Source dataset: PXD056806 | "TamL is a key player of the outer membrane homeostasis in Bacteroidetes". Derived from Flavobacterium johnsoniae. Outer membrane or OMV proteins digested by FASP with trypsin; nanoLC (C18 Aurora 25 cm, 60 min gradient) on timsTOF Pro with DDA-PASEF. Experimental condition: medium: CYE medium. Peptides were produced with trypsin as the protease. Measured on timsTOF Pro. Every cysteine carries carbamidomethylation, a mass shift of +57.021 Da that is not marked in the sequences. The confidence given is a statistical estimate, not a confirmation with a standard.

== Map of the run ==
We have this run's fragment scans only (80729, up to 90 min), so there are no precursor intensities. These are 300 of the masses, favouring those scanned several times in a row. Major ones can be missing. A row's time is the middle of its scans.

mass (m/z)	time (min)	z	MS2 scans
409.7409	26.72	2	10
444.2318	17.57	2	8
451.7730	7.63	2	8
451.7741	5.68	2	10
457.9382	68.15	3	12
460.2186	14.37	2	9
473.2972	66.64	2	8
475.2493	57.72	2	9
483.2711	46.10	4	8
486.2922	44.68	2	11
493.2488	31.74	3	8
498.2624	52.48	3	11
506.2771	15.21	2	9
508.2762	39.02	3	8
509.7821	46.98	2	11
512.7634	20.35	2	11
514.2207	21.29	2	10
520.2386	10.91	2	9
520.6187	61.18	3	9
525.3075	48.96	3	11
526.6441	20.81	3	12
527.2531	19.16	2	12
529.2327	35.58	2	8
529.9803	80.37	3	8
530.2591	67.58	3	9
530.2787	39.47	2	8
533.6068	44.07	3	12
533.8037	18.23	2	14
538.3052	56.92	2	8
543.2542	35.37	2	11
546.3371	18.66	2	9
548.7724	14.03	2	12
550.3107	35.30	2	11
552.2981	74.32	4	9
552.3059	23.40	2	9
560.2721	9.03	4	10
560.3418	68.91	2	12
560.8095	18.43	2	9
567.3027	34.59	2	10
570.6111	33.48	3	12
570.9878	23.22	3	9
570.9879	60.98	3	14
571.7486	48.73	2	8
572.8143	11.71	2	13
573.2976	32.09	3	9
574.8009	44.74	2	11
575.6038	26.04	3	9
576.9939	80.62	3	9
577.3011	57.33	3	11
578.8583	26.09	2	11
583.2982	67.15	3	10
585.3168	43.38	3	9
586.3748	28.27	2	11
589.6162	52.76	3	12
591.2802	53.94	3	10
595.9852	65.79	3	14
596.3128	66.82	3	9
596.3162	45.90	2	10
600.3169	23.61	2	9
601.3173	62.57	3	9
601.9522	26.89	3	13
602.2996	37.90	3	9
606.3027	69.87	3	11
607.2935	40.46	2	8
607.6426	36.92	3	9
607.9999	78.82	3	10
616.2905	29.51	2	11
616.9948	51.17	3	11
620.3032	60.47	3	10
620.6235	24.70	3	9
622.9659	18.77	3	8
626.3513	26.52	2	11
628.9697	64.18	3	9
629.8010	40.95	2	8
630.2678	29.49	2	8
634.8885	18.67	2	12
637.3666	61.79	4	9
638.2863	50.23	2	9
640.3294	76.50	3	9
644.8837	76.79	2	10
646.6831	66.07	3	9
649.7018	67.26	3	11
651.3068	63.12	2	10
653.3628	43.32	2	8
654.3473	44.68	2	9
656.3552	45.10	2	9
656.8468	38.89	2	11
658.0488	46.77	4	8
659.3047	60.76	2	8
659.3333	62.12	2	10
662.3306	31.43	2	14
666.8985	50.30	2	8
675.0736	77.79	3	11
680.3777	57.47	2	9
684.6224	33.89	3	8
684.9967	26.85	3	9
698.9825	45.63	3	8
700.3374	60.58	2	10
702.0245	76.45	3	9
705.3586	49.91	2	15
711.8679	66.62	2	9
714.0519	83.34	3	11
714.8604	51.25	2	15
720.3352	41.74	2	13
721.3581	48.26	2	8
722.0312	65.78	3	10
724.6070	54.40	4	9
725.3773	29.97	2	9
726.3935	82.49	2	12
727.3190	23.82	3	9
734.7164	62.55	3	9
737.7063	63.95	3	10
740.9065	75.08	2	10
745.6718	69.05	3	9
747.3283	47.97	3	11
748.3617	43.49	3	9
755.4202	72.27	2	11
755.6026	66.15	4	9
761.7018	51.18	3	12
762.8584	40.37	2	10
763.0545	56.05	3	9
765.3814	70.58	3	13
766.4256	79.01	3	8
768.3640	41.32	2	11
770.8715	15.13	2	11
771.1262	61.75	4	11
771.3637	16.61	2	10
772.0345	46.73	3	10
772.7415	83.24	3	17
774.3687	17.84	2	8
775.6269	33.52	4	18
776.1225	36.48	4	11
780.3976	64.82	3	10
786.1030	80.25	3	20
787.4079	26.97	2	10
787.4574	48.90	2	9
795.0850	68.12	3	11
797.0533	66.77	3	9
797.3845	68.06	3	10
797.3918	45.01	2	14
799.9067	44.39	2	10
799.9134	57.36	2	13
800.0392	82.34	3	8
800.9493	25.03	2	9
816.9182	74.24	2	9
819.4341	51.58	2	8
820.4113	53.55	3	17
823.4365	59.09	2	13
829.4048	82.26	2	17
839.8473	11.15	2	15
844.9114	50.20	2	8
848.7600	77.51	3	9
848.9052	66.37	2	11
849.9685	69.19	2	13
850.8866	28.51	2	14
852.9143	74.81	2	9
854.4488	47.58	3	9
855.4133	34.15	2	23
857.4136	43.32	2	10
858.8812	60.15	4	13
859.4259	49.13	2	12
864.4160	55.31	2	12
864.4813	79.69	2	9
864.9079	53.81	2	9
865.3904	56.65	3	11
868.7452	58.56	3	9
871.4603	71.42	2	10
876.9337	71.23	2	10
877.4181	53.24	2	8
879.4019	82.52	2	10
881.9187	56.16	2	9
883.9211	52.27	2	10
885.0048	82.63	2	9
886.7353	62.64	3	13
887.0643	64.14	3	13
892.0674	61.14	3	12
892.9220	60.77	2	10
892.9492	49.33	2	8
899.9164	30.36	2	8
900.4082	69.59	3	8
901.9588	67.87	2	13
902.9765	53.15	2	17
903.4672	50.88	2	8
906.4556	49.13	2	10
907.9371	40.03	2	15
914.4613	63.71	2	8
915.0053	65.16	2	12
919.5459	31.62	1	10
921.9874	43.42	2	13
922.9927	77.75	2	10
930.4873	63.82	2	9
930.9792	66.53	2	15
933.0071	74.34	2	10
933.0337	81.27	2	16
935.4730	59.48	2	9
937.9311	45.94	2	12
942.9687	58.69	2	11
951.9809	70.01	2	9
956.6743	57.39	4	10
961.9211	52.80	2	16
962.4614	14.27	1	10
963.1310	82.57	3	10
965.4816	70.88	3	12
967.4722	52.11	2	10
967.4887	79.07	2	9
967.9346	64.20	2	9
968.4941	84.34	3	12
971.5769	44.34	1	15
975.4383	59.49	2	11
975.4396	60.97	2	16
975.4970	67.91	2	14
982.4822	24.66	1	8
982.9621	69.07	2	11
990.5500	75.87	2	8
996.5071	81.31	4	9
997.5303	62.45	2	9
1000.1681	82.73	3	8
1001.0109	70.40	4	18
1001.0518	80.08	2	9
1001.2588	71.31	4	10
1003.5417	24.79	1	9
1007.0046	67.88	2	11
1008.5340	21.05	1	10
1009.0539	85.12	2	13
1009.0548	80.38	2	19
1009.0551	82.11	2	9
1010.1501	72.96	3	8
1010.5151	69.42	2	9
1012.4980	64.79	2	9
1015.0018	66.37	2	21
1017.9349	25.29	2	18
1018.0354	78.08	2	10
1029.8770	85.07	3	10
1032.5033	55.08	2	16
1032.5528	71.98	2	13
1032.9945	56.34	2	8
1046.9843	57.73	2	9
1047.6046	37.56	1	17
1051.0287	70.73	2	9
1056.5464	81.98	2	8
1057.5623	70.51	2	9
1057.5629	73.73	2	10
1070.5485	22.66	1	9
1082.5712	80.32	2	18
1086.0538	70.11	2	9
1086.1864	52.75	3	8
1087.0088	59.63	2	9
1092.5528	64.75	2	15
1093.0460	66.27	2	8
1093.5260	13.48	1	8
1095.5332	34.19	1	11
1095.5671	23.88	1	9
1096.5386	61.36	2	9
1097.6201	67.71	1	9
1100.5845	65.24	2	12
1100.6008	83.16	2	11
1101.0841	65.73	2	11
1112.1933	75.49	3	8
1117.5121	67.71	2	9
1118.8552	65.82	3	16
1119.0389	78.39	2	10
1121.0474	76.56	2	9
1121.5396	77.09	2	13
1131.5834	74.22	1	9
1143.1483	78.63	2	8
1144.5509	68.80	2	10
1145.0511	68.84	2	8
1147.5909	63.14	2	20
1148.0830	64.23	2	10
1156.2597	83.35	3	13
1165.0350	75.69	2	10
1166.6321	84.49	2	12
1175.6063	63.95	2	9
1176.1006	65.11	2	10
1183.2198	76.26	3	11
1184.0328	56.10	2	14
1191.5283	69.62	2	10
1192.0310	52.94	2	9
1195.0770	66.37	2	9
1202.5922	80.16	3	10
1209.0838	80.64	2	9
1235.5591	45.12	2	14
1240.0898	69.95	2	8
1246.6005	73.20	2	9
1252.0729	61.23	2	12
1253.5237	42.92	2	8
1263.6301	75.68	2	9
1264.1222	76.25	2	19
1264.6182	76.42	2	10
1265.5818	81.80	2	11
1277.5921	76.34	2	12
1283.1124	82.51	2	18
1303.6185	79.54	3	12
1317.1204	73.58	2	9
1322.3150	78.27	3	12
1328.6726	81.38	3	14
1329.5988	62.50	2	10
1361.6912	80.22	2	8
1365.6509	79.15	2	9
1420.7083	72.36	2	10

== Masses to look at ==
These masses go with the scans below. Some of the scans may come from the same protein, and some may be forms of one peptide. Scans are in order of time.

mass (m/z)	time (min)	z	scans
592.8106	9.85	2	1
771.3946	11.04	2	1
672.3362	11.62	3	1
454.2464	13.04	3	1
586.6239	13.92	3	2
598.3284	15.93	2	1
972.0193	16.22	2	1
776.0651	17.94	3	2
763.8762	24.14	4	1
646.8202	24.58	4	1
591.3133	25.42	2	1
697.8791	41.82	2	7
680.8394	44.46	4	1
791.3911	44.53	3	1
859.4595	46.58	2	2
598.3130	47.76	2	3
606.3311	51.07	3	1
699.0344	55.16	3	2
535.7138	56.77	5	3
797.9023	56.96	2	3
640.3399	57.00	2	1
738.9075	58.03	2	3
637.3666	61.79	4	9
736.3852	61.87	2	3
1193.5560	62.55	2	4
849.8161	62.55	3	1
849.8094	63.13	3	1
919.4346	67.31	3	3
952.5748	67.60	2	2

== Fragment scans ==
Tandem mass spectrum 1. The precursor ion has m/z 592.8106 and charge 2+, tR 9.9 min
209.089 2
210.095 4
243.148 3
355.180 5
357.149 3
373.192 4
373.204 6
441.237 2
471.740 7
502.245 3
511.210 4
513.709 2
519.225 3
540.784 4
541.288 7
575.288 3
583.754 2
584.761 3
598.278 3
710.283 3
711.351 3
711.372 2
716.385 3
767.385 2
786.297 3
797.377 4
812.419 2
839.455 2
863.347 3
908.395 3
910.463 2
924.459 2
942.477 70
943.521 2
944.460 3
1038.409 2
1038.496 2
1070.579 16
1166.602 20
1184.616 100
Peak identities: 373.20 is y3 +PEK, 716.39 is y6 +EIT, 942.48 is y8 +PE, 471.74 is y8++, 1070.58 is y9 +K, 243.15 is b2 +NK, 598.28 is b5 +PEE, 711.37 is b6 +I, 812.42 is b7 +T, 1038.50 is b9 +PE, 924.46 is y8-H2O, 1184.62 is p, 441.24 is internal EITP
Putative peptide: NKPEEITPEK (very strong, 99%)
From: Uncharacterized protein (SAMN05444388_102164, A0A1M5ILU5)

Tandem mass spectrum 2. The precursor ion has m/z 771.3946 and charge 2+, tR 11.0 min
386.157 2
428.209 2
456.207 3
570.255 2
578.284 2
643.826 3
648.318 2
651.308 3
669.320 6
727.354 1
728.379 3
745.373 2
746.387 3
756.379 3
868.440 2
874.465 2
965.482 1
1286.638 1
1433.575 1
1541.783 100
Peak identities: 648.32 is y6, 745.37 is y7 +P, 1286.64 is y12, 643.83 is y12++, 456.21 is b5, 570.26 is b6 +N, 669.32 is b7 +V, 727.35 is y7-H2O, 651.31 is b7-H2O, 1541.78 is p
Putative peptide: SPAAENVKPAAEETK (strong, 90%)
From: Uncharacterized protein (SAMN05444388_102164, A0A1M5ILU5)

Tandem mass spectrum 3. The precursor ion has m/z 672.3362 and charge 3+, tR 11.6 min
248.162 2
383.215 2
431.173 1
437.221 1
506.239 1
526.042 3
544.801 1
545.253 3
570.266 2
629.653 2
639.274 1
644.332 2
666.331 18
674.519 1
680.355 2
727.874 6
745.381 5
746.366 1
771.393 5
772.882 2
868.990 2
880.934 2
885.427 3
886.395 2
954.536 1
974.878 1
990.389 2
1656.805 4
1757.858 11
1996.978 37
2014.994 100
Peak identities: 248.16 is y2 +TK, 506.24 is y4 +EE, 745.38 is y7 +PAA, 727.87 is y14++, 771.39 is y15++ +S, 1656.81 is y16 +D, 1757.86 is y17 +T, 954.54 is y9-H2O, 746.37 is b15-H2O++, 666.33 is p-H2O+++, 2014.99 is p
Putative peptide: EKTDSPAAENVKPAAEETK (strong, 90%)
From: Uncharacterized protein (SAMN05444388_102164, A0A1M5ILU5)

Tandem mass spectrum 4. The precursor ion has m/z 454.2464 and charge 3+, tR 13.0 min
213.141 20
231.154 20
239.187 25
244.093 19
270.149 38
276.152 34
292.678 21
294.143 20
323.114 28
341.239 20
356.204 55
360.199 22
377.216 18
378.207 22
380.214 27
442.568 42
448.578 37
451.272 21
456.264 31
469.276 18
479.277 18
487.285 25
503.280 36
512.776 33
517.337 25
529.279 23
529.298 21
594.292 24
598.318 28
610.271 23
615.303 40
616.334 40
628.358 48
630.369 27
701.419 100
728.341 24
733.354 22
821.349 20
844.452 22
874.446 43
Peak identities: 276.15 is y2 +EK, 503.28 is y4 +NL, 874.45 is y7 +ELE, 487.29 is b4, 616.33 is b5 +E, 469.28 is b4-H2O, 598.32 is b5-H2O, 356.20 is b6-H2O++
Putative peptide: TKKEELENLEK (strong, 90%)
From: Exporter of the RND superfamily-like protein (Fjoh_0581, A5FME4)

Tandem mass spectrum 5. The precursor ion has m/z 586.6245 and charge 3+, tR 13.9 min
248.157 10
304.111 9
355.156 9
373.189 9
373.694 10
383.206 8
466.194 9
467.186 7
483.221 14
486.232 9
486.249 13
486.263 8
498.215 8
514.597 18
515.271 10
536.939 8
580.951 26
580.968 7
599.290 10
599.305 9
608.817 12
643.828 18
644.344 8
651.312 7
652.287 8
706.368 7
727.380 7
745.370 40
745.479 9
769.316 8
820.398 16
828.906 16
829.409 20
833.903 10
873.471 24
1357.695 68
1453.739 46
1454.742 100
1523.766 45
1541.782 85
Peak identities: 248.16 is y2 +TK, 745.37 is y7, 373.19 is y7++, 873.47 is y8 +K, 643.83 is y12++, 1357.70 is y13 +A, 1454.74 is y14 +P, 1541.78 is y15 +S, 514.60 is y15+++, 828.91 is y16++ +D, 304.11 is b3 +TDS, 599.31 is y11-H2O++, 1523.77 is y15-H2O, 820.40 is y16-NH3++, 580.95 is p-NH3+++, 483.22 is internal PAAEN, 498.22 is internal PAAEE, 829.41 is y16++ M+1
Putative peptide: TDSPAAENVKPAAEETK (very strong, 99%)
From: Uncharacterized protein (SAMN05444388_102164, A0A1M5ILU5)

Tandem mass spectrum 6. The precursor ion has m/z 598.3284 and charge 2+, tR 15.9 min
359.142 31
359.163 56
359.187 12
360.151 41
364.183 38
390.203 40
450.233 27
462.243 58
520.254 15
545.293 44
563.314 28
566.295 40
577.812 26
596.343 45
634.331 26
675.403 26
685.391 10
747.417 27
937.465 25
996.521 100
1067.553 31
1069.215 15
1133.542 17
Peak identities: 520.25 is y5, 996.52 is y9, 1067.55 is y10 +A, 450.23 is b4, 563.31 is b5 +I, 359.16 is y3-NH3
Putative peptide: KASYIIGSNSR (moderate, 80%); alternatively none of these (very weak, 20%)
From: Glycosyltransferase, GT2 family (SAMN05444388_102570, A0A1M5JJU8), if the peptide is right

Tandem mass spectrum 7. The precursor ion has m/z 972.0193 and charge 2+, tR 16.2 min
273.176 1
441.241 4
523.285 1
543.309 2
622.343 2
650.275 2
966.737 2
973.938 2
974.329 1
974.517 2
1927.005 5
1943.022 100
Peak identities: 441.24 is b4, 523.29 is b5-NH3, 622.34 is b6-NH3, 1943.02 is p
Putative peptide: NLNVVVGSEHTHGAQKPR (weak, 60%); alternatively none of these (weak, 40%)
From: Large ribosomal subunit protein uL13 (rplM, A0A1M5GAA6), if the peptide is right

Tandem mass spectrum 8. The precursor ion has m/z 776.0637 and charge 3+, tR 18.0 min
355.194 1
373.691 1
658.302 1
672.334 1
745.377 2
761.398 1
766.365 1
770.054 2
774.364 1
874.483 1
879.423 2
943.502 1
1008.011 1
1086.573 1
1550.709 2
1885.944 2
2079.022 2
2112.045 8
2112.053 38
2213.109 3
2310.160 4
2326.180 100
Peak identities: 745.38 is y7, 1086.57 is y10 +NVK, 879.42 is y17++, 1885.94 is y18 +K, 1008.01 is y19++ +E, 672.33 is y19+++, 2112.05 is y20 +P, 2213.11 is y21 +T, 2079.02 is b20, 770.05 is p-H2O+++, 2326.18 is p
Putative peptide: ITPEKTDSPAAENVKPAAEETK (strong, 90%)
From: Uncharacterized protein (SAMN05444388_102164, A0A1M5ILU5)

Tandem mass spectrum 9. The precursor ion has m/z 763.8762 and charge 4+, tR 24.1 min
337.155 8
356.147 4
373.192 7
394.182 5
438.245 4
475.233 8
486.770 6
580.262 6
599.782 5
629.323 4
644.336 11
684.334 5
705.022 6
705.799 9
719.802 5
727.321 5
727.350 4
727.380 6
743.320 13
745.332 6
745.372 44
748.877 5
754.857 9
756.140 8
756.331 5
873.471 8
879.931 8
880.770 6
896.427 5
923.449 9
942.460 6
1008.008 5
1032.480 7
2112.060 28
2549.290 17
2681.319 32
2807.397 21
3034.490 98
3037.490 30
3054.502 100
Compared with scan 8, this peptide measures about 726.31 Da heavier. The peaks in common include scan 8's y7, y19++ and y20.
Peak identities: 745.37 is y7, 373.19 is y7++, 873.47 is y8 +K, 486.77 is y9++ +V, 629.32 is y18+++, 1008.01 is y19++ +E, 2112.06 is y20 +P, 2681.32 is y25, 727.32 is b6, 727.35 is b20+++, 923.45 is b8-H2O, 1032.48 is b19-NH3++, 356.15 is internal PEE
Putative peptide: ENKPEEITPEKTDSPAAENVKPAAEETK (strong, 90%)
From: Uncharacterized protein (SAMN05444388_102164, A0A1M5ILU5)

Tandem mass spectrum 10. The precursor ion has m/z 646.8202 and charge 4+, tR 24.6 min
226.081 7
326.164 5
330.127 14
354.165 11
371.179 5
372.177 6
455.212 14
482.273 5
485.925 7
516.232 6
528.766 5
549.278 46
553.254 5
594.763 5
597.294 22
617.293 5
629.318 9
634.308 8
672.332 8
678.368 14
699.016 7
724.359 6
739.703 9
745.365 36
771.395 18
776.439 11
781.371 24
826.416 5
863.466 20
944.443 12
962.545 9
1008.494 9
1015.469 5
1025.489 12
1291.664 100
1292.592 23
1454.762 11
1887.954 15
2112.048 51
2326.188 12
Compared with scan 8, this peptide measures about 258.08 Da heavier. Shared peaks include that scan's y7, y19+++ and y20.
Peak identities: 745.37 is y7, 1454.76 is y14, 771.40 is y15++ +S, 629.32 is y18+++ +KTD, 672.33 is y19+++ +E, 2112.05 is y20 +P, 2326.19 is y22 +IT, 372.18 is b3 +EEI, 354.17 is b3-H2O, 455.21 is b4-H2O, 1025.49 is b9-H2O
Putative peptide: EEITPEKTDSPAAENVKPAAEETK (strong, 90%)
From: Uncharacterized protein (SAMN05444388_102164, A0A1M5ILU5)

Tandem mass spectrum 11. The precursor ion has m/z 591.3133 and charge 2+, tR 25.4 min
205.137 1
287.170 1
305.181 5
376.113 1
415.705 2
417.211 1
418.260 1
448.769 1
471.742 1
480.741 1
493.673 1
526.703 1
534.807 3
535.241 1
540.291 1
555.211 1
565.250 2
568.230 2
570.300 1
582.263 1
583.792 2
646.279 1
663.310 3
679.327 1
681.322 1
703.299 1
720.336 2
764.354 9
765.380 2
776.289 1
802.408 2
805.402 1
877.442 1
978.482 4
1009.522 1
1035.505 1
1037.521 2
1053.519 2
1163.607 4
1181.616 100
Peak identities: 305.18 is y3 +TGK, 418.26 is y4 +I, 663.31 is b5, 764.35 is b6 +T, 877.44 is b7 +I, 978.48 is b8 +T, 1035.51 is b9 +G, 287.17 is y3-H2O, 646.28 is b5-NH3, 480.74 is b8-H2O++, 1181.62 is p
Putative peptide: DRYEVTITGK (very strong, 99%)
From: Exporter of the RND superfamily-like protein (Fjoh_0581, A5FME4)

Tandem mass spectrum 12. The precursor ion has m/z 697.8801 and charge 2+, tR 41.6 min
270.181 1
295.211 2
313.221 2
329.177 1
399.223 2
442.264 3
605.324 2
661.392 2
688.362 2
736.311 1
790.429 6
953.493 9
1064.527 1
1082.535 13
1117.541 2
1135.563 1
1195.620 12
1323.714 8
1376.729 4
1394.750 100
Peak identities: 661.39 is y6, 790.43 is y7 +E, 953.49 is y8 +Y, 1082.54 is y9 +E, 1195.62 is y10 +L, 1323.71 is y11 +K, 313.22 is b3 +AKL, 442.26 is b4 +E, 605.32 is b5 +Y, 1135.56 is b10, 1064.53 is y9-H2O, 295.21 is b3-H2O, 1394.75 is p
Putative peptide: AKLEYENSLSLK (very strong, 99%)
From: Cytochrome c oxidase cbb3-type subunit 3 (SAMN05444388_105283, A0A1M7BGB3)

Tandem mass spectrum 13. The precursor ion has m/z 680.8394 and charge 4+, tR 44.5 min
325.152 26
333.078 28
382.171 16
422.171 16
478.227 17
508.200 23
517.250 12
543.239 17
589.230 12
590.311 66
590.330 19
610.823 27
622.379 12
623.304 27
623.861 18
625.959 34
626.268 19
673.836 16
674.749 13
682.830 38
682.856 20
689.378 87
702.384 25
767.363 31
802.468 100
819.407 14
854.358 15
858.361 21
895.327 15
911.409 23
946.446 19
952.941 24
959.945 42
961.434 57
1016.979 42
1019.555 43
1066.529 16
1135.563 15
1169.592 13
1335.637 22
Peak identities: 590.31 is y5, 689.38 is y6 +V, 802.47 is y7 +I, 767.36 is b13++, 959.95 is b17++
Putative peptide: GKYKPSYTPHVDCGDNVIVINSEK (weak, 60%); alternatively none of these (weak, 40%)
From: Large ribosomal subunit protein uL13 (rplM, A0A1M5GAA6), if the peptide is right

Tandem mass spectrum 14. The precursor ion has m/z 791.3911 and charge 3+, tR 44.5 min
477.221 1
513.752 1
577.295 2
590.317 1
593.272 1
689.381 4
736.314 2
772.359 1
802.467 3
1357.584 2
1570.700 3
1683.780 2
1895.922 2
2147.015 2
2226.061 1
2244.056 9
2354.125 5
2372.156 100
Peak identities: 477.22 is y4, 590.32 is y5 +I, 689.38 is y6 +V, 802.47 is y7 +I, 2147.02 is y19, 2244.06 is y20 +P, 577.30 is b5, 593.27 is b10++, 1357.58 is b12 +GD, 736.31 is b13++ +N, 1570.70 is b14 +V, 1683.78 is b15 +I, 1895.92 is b17 +VI, 2226.06 is b20 +NSE, 2372.16 is p
Putative peptide: KPSYTPHVDCGDNVIVINSEK (very strong, 99%)
From: Large ribosomal subunit protein uL13 (rplM, A0A1M5GAA6)

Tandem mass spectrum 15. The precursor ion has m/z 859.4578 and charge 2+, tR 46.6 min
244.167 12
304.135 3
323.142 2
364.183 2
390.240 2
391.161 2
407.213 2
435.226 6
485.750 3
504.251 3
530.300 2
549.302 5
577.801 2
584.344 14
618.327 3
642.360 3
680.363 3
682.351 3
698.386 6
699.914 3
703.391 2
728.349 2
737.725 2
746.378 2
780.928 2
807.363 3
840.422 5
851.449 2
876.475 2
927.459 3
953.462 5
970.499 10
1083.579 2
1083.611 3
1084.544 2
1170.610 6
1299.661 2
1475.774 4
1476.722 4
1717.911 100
Peak identities: 244.17 is y2 +PK, 584.34 is y5 +PKD, 698.39 is y6 +N, 970.50 is y9 +QGS, 485.75 is y9++, 1083.58 is y10 +L, 1170.61 is y11 +S, 642.36 is y12++ +L, 435.23 is b4, 876.48 is b8, 680.36 is b13++, 953.46 is y9-NH3, 304.14 is b3-H2O, 530.30 is b5-H2O, 1717.91 is p, 390.24 is internal YIL
Putative peptide: ASYILSLQGSNPKDPK (very strong, 99%)
From: Cytochrome c oxidase cbb3-type subunit 3 (SAMN05444388_105283, A0A1M7BGB3)

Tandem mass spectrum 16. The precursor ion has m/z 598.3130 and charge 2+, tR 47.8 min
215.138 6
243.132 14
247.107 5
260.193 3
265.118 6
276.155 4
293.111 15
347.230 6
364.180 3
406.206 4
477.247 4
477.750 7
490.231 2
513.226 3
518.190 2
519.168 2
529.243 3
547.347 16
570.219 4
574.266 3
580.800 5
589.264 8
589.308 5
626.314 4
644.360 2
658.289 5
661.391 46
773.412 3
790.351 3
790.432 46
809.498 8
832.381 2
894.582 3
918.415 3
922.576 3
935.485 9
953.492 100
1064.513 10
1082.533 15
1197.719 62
Relative to scan 12, this peptide measures about 199.13 Da lighter. The peaks in common include scan 12's y6, y7, y8 and y9. Shifted by that mass: that scan's b4 to 243.13 (b2 here).
Peak identities: 260.19 is y2 +LK, 347.23 is y3 +S, 547.35 is y5 +SL, 661.39 is y6 +N, 790.43 is y7 +E, 953.49 is y8 +Y, 477.25 is y8++, 1082.53 is y9 +E, 243.13 is b2 +LE, 644.36 is y6-NH3, 773.41 is y7-NH3, 935.49 is y8-H2O, 1064.51 is y9-H2O, 832.38 is b7-NH3, 918.42 is b8-H2O, 215.14 is a2, 589.31 is p-H2O++, 265.12 is internal EY-CO, 293.11 is internal EY
Putative peptide: LEYENSLSLK (very strong, 99%)
From: Cytochrome c oxidase cbb3-type subunit 3 (SAMN05444388_105283, A0A1M7BGB3)

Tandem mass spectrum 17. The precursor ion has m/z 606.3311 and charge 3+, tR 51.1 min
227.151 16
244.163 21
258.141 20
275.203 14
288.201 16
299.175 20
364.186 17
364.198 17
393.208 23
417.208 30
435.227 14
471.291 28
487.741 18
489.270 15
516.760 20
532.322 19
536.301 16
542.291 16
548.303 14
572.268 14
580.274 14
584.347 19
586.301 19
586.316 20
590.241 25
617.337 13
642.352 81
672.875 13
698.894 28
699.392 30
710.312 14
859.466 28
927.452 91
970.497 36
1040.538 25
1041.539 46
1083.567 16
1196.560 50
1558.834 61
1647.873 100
Compared with scan 15, this peptide measures about 99.07 Da heavier. Shared peaks include scan 15's y2, y5, y9, y10 and y12++.
Peak identities: 244.16 is y2 +PK, 584.35 is y5 +PKD, 393.21 is y7++ +SN, 970.50 is y9 +QG, 1083.57 is y10 +L, 542.29 is y10++, 642.35 is y12++ +LS, 698.89 is y13++ +I, 859.47 is y16++ +ASY, 258.14 is b3 +VAS, 364.19 is internal SYI, 435.23 is internal ASYI, 699.39 is y13++ M+1
Putative peptide: VASYILSLQGSNPKDPK (very strong, 99%)
From: Cytochrome c oxidase cbb3-type subunit 3 (SAMN05444388_105283, A0A1M7BGB3)

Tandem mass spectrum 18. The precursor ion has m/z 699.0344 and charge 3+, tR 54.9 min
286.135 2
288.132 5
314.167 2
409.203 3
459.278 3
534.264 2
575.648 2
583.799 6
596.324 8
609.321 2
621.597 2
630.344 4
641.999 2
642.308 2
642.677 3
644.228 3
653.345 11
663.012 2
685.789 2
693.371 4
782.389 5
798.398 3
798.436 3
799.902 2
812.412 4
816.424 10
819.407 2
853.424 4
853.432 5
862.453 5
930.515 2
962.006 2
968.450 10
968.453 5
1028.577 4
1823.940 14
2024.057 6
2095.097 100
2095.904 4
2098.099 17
Peak identities: 596.32 is y5, 653.35 is y6 +G, 782.39 is y7 +E, 853.42 is y8 +A, 968.45 is y9 +D, 534.26 is y10++ +V, 583.80 is y11++ +V, 1823.94 is y16, 962.01 is y17++ +V, 2024.06 is y18 +T, 630.34 is b6, 816.42 is b7 +W, 1028.58 is b9 +IV, 853.43 is y15-NH3++, 2095.10 is p
Putative peptide: ATVTKEWIVVDAEGHNLGR (very strong, 99%)
From: Large ribosomal subunit protein uL13 (rplM, A0A1M5GAA6)

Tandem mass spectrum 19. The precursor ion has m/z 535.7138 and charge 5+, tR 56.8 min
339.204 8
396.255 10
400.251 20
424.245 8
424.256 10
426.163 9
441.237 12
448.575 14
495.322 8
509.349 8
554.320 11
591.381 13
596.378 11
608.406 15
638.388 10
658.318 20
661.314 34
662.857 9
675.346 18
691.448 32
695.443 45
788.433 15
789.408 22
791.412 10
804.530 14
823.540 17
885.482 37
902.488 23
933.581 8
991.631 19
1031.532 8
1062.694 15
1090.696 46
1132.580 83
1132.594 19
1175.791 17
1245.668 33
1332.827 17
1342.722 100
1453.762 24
Peak identities: 661.31 is y6, 789.41 is y7 +K, 902.49 is y8 +I, 1031.53 is y9 +E, 1132.58 is y10 +T, 1245.67 is y11 +I, 1342.72 is y12 +P, 400.25 is b4, 596.38 is b6 +PV, 695.44 is b7 +V, 823.54 is b8 +K, 991.63 is b10 +PA, 1090.70 is b11 +V, 1332.83 is b13 +IE, 662.86 is y12-H2O++, 1453.76 is y13-H2O, 1062.69 is a11, 441.24 is internal EPIT, 554.32 is internal PITEI
Putative peptide: KVTAPVVKPAVIEPITEIKEENAAK (very strong, 99%)
From: Uncharacterized protein (SAMN05444388_102164, A0A1M5ILU5)

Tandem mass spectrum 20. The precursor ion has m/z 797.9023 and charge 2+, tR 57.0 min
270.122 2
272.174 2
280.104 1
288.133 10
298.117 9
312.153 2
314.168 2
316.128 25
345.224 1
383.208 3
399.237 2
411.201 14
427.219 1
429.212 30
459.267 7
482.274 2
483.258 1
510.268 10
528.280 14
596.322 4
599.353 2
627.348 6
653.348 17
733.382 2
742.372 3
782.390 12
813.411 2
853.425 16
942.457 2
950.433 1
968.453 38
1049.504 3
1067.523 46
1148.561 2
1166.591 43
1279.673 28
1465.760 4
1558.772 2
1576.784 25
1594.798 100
Relative to scan 18, the neutral mass is about 500.29 Da lighter. Shared peaks include scan 18's y5, y6, y7, y8 and y9. Moved by the same mass: scan 18's b7 to 316.13 (b2 here), b9 to 528.28 (b4 here).
Peak identities: 345.22 is y3 +LGR, 459.27 is y4 +N, 596.32 is y5 +H, 653.35 is y6 +G, 782.39 is y7 +E, 853.43 is y8 +A, 427.22 is y8++, 968.45 is y9 +D, 1067.52 is y10 +V, 1166.59 is y11 +V, 1279.67 is y12 +I, 1465.76 is y13 +W, 733.38 is y13++, 316.13 is b2 +EW, 429.21 is b3 +I, 528.28 is b4 +V, 627.35 is b5 +V, 742.37 is b6 +D, 813.41 is b7 +A, 942.46 is b8 +E, 1049.50 is y10-H2O, 298.12 is b2-H2O, 411.20 is b3-H2O, 510.27 is b4-H2O, 288.13 is a2, 599.35 is a5, 1594.80 is p, 399.24 is internal WIV
Putative peptide: EWIVVDAEGHNLGR (very strong, 99%)
From: Large ribosomal subunit protein uL13 (rplM, A0A1M5GAA6)

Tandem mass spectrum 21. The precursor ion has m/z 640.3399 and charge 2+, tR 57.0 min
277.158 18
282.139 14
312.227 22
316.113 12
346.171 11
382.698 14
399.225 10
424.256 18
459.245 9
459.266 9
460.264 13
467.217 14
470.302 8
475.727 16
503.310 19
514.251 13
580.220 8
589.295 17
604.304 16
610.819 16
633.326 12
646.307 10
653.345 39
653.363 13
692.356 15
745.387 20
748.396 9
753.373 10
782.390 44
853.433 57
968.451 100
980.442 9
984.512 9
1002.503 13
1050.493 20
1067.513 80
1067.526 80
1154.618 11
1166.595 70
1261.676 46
Relative to scan 20, the neutral mass is about 315.12 Da lighter. Recurring here: scan 20's y4, y6, y7, y8, y9, y10 and y11. Moved by the same mass: that scan's b5 to 312.23 (b3 here).
Peak identities: 459.27 is y4, 653.35 is y6 +GH, 782.39 is y7 +E, 853.43 is y8 +A, 968.45 is y9 +D, 1067.53 is y10 +V, 1166.60 is y11 +V, 312.23 is b3 +IVV, 382.70 is y7-H2O++, 475.73 is y9-H2O++, 1050.49 is y10-NH3, 316.11 is internal DAE
Putative peptide: IVVDAEGHNLGR (very strong, 99%)
From: Large ribosomal subunit protein uL13 (rplM, A0A1M5GAA6)

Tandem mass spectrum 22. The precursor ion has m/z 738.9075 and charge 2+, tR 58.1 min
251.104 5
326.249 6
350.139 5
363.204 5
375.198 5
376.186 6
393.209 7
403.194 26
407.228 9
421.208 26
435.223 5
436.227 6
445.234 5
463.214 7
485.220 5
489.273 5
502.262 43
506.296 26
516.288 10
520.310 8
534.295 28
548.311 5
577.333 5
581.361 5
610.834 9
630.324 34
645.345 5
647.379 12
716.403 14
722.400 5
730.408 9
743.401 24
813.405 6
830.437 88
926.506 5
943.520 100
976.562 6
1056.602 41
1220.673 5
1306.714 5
Peak identities: 445.23 is y4, 502.26 is y5 +G, 630.32 is y6 +Q, 743.40 is y7 +L, 830.44 is y8 +S, 943.52 is y9 +L, 1056.60 is y10 +I, 1306.71 is y12 +SY, 421.21 is b4, 534.30 is b5 +I, 647.38 is b6 +L, 363.20 is y7-H2O++, 813.41 is y8-NH3, 926.51 is y9-NH3, 645.35 is y12-NH3++, 403.19 is b4-H2O, 516.29 is b5-H2O, 716.40 is b7-H2O, 506.30 is a5, 251.10 is internal SY, 435.22 is internal ASYI
Putative peptide: VASYILSLQGSNPK (very strong, 99%)
From: Cytochrome c oxidase cbb3-type subunit 3 (SAMN05444388_105283, A0A1M7BGB3)

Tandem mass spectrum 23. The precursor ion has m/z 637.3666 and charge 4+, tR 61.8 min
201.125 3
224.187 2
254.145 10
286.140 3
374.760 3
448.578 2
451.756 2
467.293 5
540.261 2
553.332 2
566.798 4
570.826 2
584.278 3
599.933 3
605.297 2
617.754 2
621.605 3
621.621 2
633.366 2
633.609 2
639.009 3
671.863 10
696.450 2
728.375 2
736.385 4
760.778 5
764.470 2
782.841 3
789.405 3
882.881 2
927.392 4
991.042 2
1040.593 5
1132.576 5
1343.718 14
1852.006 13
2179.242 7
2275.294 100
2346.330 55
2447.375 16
Peak identities: 789.41 is y7, 451.76 is y8++ +I, 1132.58 is y10 +TE, 566.80 is y10++, 671.86 is y12++ +PI, 736.39 is y13++ +E, 1852.01 is y17, 2275.29 is y21, 2346.33 is y22 +A, 2447.38 is y23 +T, 201.13 is b2 +VT
Putative peptide: VTAPVVKPAVIEPITEIKEENAAK (strong, 90%)
From: Uncharacterized protein (SAMN05444388_102164, A0A1M5ILU5)

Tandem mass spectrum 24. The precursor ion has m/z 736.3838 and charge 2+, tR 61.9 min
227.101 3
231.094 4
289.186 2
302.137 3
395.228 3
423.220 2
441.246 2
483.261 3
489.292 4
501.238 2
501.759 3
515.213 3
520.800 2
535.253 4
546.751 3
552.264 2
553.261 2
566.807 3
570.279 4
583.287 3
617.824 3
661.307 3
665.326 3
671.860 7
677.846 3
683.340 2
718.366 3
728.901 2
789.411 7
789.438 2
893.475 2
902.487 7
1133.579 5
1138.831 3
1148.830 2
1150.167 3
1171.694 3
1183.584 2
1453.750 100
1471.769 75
Compared with scan 19, this peptide measures about 1202.78 Da lighter. The peaks in common include scan 19's y6, y7 and y8.
Peak identities: 289.19 is y3 +AAK, 661.31 is y6 +EEN, 789.41 is y7 +K, 902.49 is y8 +I, 671.86 is y12++, 227.10 is b2 +EP, 570.28 is b5 +ITE, 1183.58 is b10, 423.22 is b4-H2O, 552.26 is b5-H2O, 583.29 is b10-H2O++
Putative peptide: EPITEIKEENAAK (strong, 90%)
From: Uncharacterized protein (SAMN05444388_102164, A0A1M5ILU5)

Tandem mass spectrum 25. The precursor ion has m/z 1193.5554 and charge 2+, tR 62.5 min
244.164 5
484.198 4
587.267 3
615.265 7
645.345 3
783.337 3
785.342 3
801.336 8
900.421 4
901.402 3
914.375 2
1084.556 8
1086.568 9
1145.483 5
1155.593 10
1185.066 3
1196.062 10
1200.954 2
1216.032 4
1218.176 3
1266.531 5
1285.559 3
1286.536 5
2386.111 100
Peak identities: 244.16 is y2 +PK, 1084.56 is y11, 1155.59 is y12 +A, 801.34 is b7
Putative peptide: EAEGEVWVDESAPINDATSAAPK (strong, 90%)
From: Cytochrome c oxidase cbb3-type subunit 3 (SAMN05444388_105283, A0A1M7BGB3)

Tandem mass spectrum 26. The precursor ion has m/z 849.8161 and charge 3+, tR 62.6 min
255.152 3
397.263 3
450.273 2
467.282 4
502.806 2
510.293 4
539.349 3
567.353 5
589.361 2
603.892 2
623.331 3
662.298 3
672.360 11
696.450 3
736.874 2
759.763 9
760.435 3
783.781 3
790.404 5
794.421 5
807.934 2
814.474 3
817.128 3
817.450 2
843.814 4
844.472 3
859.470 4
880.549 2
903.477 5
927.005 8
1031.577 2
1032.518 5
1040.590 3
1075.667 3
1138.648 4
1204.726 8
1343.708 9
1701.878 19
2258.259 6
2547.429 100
Relative to scan 23, the neutral mass is about 0.99 Da heavier. Shifted by that mass, divided by the ion's charge: that scan's y7 to 790.40, y12++ to 672.36, y13++ to 736.87.
Peak identities: 662.30 is y6, 790.40 is y7 +K, 903.48 is y8 +I, 1032.52 is y9 +E, 1343.71 is y12 +PIT, 672.36 is y12++, 736.87 is y13++ +E, 927.01 is y17++, 1040.59 is y19++ +VK, 1138.65 is y21++ +PV, 567.35 is b6, 1075.67 is b11, 1204.73 is b12 +E, 1031.58 is y19-H2O++, 2258.26 is y21-H2O, 450.27 is b5-H2O, 814.47 is b16-NH3++, 843.81 is p-H2O+++, 2547.43 is p, 510.29 is internal PAVIE
Putative peptide: VTAPVVKPAVIEPITEIKEEN(deam)AAK (moderate, 80%); alternatively none of these (very weak, 20%)
From: Uncharacterized protein (SAMN05444388_102164, A0A1M5ILU5), if the peptide is right

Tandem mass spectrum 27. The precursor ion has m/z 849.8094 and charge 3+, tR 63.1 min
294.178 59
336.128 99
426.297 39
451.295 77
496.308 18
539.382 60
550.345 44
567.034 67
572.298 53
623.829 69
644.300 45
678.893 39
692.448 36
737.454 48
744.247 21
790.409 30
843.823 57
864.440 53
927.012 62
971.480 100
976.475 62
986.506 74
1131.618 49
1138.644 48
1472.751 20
Peak identities: 790.41 is y7, 623.83 is y11++, 1472.75 is y13 +EP, 927.01 is y17++, 1138.64 is y21++, 644.30 is y6-H2O, 843.82 is p-H2O+++
Putative peptide: VTAPVVKPAVIEPITEIKEEN(deam)AAK (weak, 55%); alternatively none of these (weak, 45%)
From: Uncharacterized protein (SAMN05444388_102164, A0A1M5ILU5), if the peptide is right

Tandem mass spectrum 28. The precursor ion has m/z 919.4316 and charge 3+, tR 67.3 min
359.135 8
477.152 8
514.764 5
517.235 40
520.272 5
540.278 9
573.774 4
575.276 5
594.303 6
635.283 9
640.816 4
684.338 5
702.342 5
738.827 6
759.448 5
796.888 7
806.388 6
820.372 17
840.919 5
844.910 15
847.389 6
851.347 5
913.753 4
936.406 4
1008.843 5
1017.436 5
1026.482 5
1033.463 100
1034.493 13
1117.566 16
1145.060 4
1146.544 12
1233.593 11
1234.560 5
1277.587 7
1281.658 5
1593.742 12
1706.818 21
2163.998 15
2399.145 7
Peak identities: 936.41 is y8, 1033.46 is y9 +P, 517.24 is y9++, 1146.54 is y10 +L, 573.77 is y10++, 738.83 is y13++ +NES, 820.37 is y14++ +Y, 359.14 is b3 +GWD, 635.28 is b5 +LY, 1117.57 is b10, 640.82 is b11++ +Y, 2164.00 is b19, 575.28 is y5-H2O, 1706.82 is b15-NH3, 913.75 is p-NH3+++
Putative peptide: GWDLYKPASVYNESLPDNNPYEGK (strong, 90%)
From: Predicted pyrophosphatase or phosphodiesterase, AlkP superfamily (SAMN05444388_102662, A0A1M5JRF8)

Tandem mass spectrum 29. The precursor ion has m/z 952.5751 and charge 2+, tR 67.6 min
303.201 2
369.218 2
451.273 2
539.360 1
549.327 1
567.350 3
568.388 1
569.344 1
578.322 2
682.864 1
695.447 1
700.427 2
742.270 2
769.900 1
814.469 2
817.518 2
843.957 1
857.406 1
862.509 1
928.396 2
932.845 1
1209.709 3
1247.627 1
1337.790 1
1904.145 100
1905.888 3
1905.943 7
Peak identities: 700.43 is y6, 1209.71 is y11, 1337.79 is y12 +K, 369.22 is b4, 567.35 is b6 +VV, 695.45 is b7 +K, 814.47 is b16-NH3++, 539.36 is a6, 1904.15 is p
Putative peptide: VTAPVVKPAVIEPITEIK (weak, 60%); alternatively none of these (weak, 40%)
From: Uncharacterized protein (SAMN05444388_102164, A0A1M5ILU5), if the peptide is right

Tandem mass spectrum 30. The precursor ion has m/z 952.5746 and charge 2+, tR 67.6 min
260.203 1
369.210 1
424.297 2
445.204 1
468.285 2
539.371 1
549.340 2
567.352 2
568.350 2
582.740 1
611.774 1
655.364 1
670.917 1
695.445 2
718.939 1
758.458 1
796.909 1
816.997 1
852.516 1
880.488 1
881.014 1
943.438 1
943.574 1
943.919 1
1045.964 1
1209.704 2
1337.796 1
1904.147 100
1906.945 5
Peak identities: 1209.70 is y11, 1337.80 is y12 +K, 718.94 is y13++ +V, 817.00 is y15++ +PV, 852.52 is y16++ +A, 369.21 is b4, 468.29 is b5 +V, 567.35 is b6 +V, 695.45 is b7 +K, 758.46 is b15++, 549.34 is b6-H2O, 943.57 is p-H2O++, 1904.15 is p
Putative peptide: VTAPVVKPAVIEPITEIK (strong, 90%)
From: Uncharacterized protein (SAMN05444388_102164, A0A1M5ILU5)

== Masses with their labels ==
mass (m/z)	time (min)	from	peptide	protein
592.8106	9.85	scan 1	NKPEEITPEK	Uncharacterized protein (A0A1M5ILU5)
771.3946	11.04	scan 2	SPAAENVKPAAEETK	Uncharacterized protein (A0A1M5ILU5)
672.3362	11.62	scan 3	EKTDSPAAENVKPAAEETK	Uncharacterized protein (A0A1M5ILU5)
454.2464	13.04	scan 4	TKKEELENLEK	Exporter of the RND superfamily-like protein (A5FME4)
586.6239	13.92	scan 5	TDSPAAENVKPAAEETK	Uncharacterized protein (A0A1M5ILU5)
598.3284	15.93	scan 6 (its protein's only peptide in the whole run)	KASYIIGSNSR (uncertain)	Glycosyltransferase, GT2 family (A0A1M5JJU8), if the peptide is right (rests on one peptide)
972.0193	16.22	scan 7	NLNVVVGSEHTHGAQKPR (uncertain)	rplM, if the peptide is right
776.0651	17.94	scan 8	ITPEKTDSPAAENVKPAAEETK	Uncharacterized protein (A0A1M5ILU5)
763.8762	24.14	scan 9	ENKPEEITPEKTDSPAAENVKPAAEETK	Uncharacterized protein (A0A1M5ILU5)
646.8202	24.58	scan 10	EEITPEKTDSPAAENVKPAAEETK	Uncharacterized protein (A0A1M5ILU5)
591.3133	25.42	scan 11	DRYEVTITGK	Exporter of the RND superfamily-like protein (A5FME4)
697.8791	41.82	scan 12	AKLEYENSLSLK	Cytochrome c oxidase cbb3-type subunit 3 (A0A1M7BGB3)
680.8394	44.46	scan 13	GKYKPSYTPHVDCGDNVIVINSEK (uncertain)	rplM, if the peptide is right
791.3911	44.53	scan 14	KPSYTPHVDCGDNVIVINSEK	rplM
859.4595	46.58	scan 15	ASYILSLQGSNPKDPK	Cytochrome c oxidase cbb3-type subunit 3 (A0A1M7BGB3)
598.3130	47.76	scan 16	LEYENSLSLK	Cytochrome c oxidase cbb3-type subunit 3 (A0A1M7BGB3)
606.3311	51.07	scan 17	VASYILSLQGSNPKDPK	Cytochrome c oxidase cbb3-type subunit 3 (A0A1M7BGB3)
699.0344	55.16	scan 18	ATVTKEWIVVDAEGHNLGR	rplM
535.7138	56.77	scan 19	KVTAPVVKPAVIEPITEIKEENAAK	Uncharacterized protein (A0A1M5ILU5)
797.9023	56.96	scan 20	EWIVVDAEGHNLGR	rplM
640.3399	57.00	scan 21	IVVDAEGHNLGR	rplM
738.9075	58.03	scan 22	VASYILSLQGSNPK	Cytochrome c oxidase cbb3-type subunit 3 (A0A1M7BGB3)
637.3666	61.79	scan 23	VTAPVVKPAVIEPITEIKEENAAK	Uncharacterized protein (A0A1M5ILU5)
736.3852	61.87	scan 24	EPITEIKEENAAK	Uncharacterized protein (A0A1M5ILU5)
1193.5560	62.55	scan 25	EAEGEVWVDESAPINDATSAAPK	Cytochrome c oxidase cbb3-type subunit 3 (A0A1M7BGB3)
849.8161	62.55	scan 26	VTAPVVKPAVIEPITEIKEEN(deam)AAK (uncertain)	Uncharacterized protein (A0A1M5ILU5), if the peptide is right
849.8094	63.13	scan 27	VTAPVVKPAVIEPITEIKEEN(deam)AAK (uncertain)	Uncharacterized protein (A0A1M5ILU5), if the peptide is right
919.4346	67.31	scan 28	GWDLYKPASVYNESLPDNNPYEGK	Predicted pyrophosphatase or phosphodiesterase, AlkP superfamily (A0A1M5JRF8)
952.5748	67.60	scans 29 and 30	VTAPVVKPAVIEPITEIK	Uncharacterized protein (A0A1M5ILU5)

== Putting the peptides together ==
- Scans 1, 2, 3, 5, 8, 9, 10, 19, 23, 24 and 30: 11 peptides of Uncharacterized protein (SAMN05444388_102164, A0A1M5ILU5). These scans cover residues 2-29 and 90-114 of its 206 residues. Scans 26, 27 and 29 may belong here too.
- Scans 4 and 11: 2 peptides of Exporter of the RND superfamily-like protein (Fjoh_0581, A5FME4). These scans cover residues 596-605 and 778-788 of its 788 residues.
- Scans 12, 15, 16, 17, 22 and 25: 6 peptides of Cytochrome c oxidase cbb3-type subunit 3 (SAMN05444388_105283, A0A1M7BGB3). These scans cover residues 75-86 and 266-305 of its 313 residues.
- Scans 14, 18, 20 and 21: 4 peptides of Large ribosomal subunit protein uL13 (rplM, A0A1M5GAA6). These scans cover residues 14-32 and 46-66 of its 151 residues. Scans 7 and 13 may belong here too.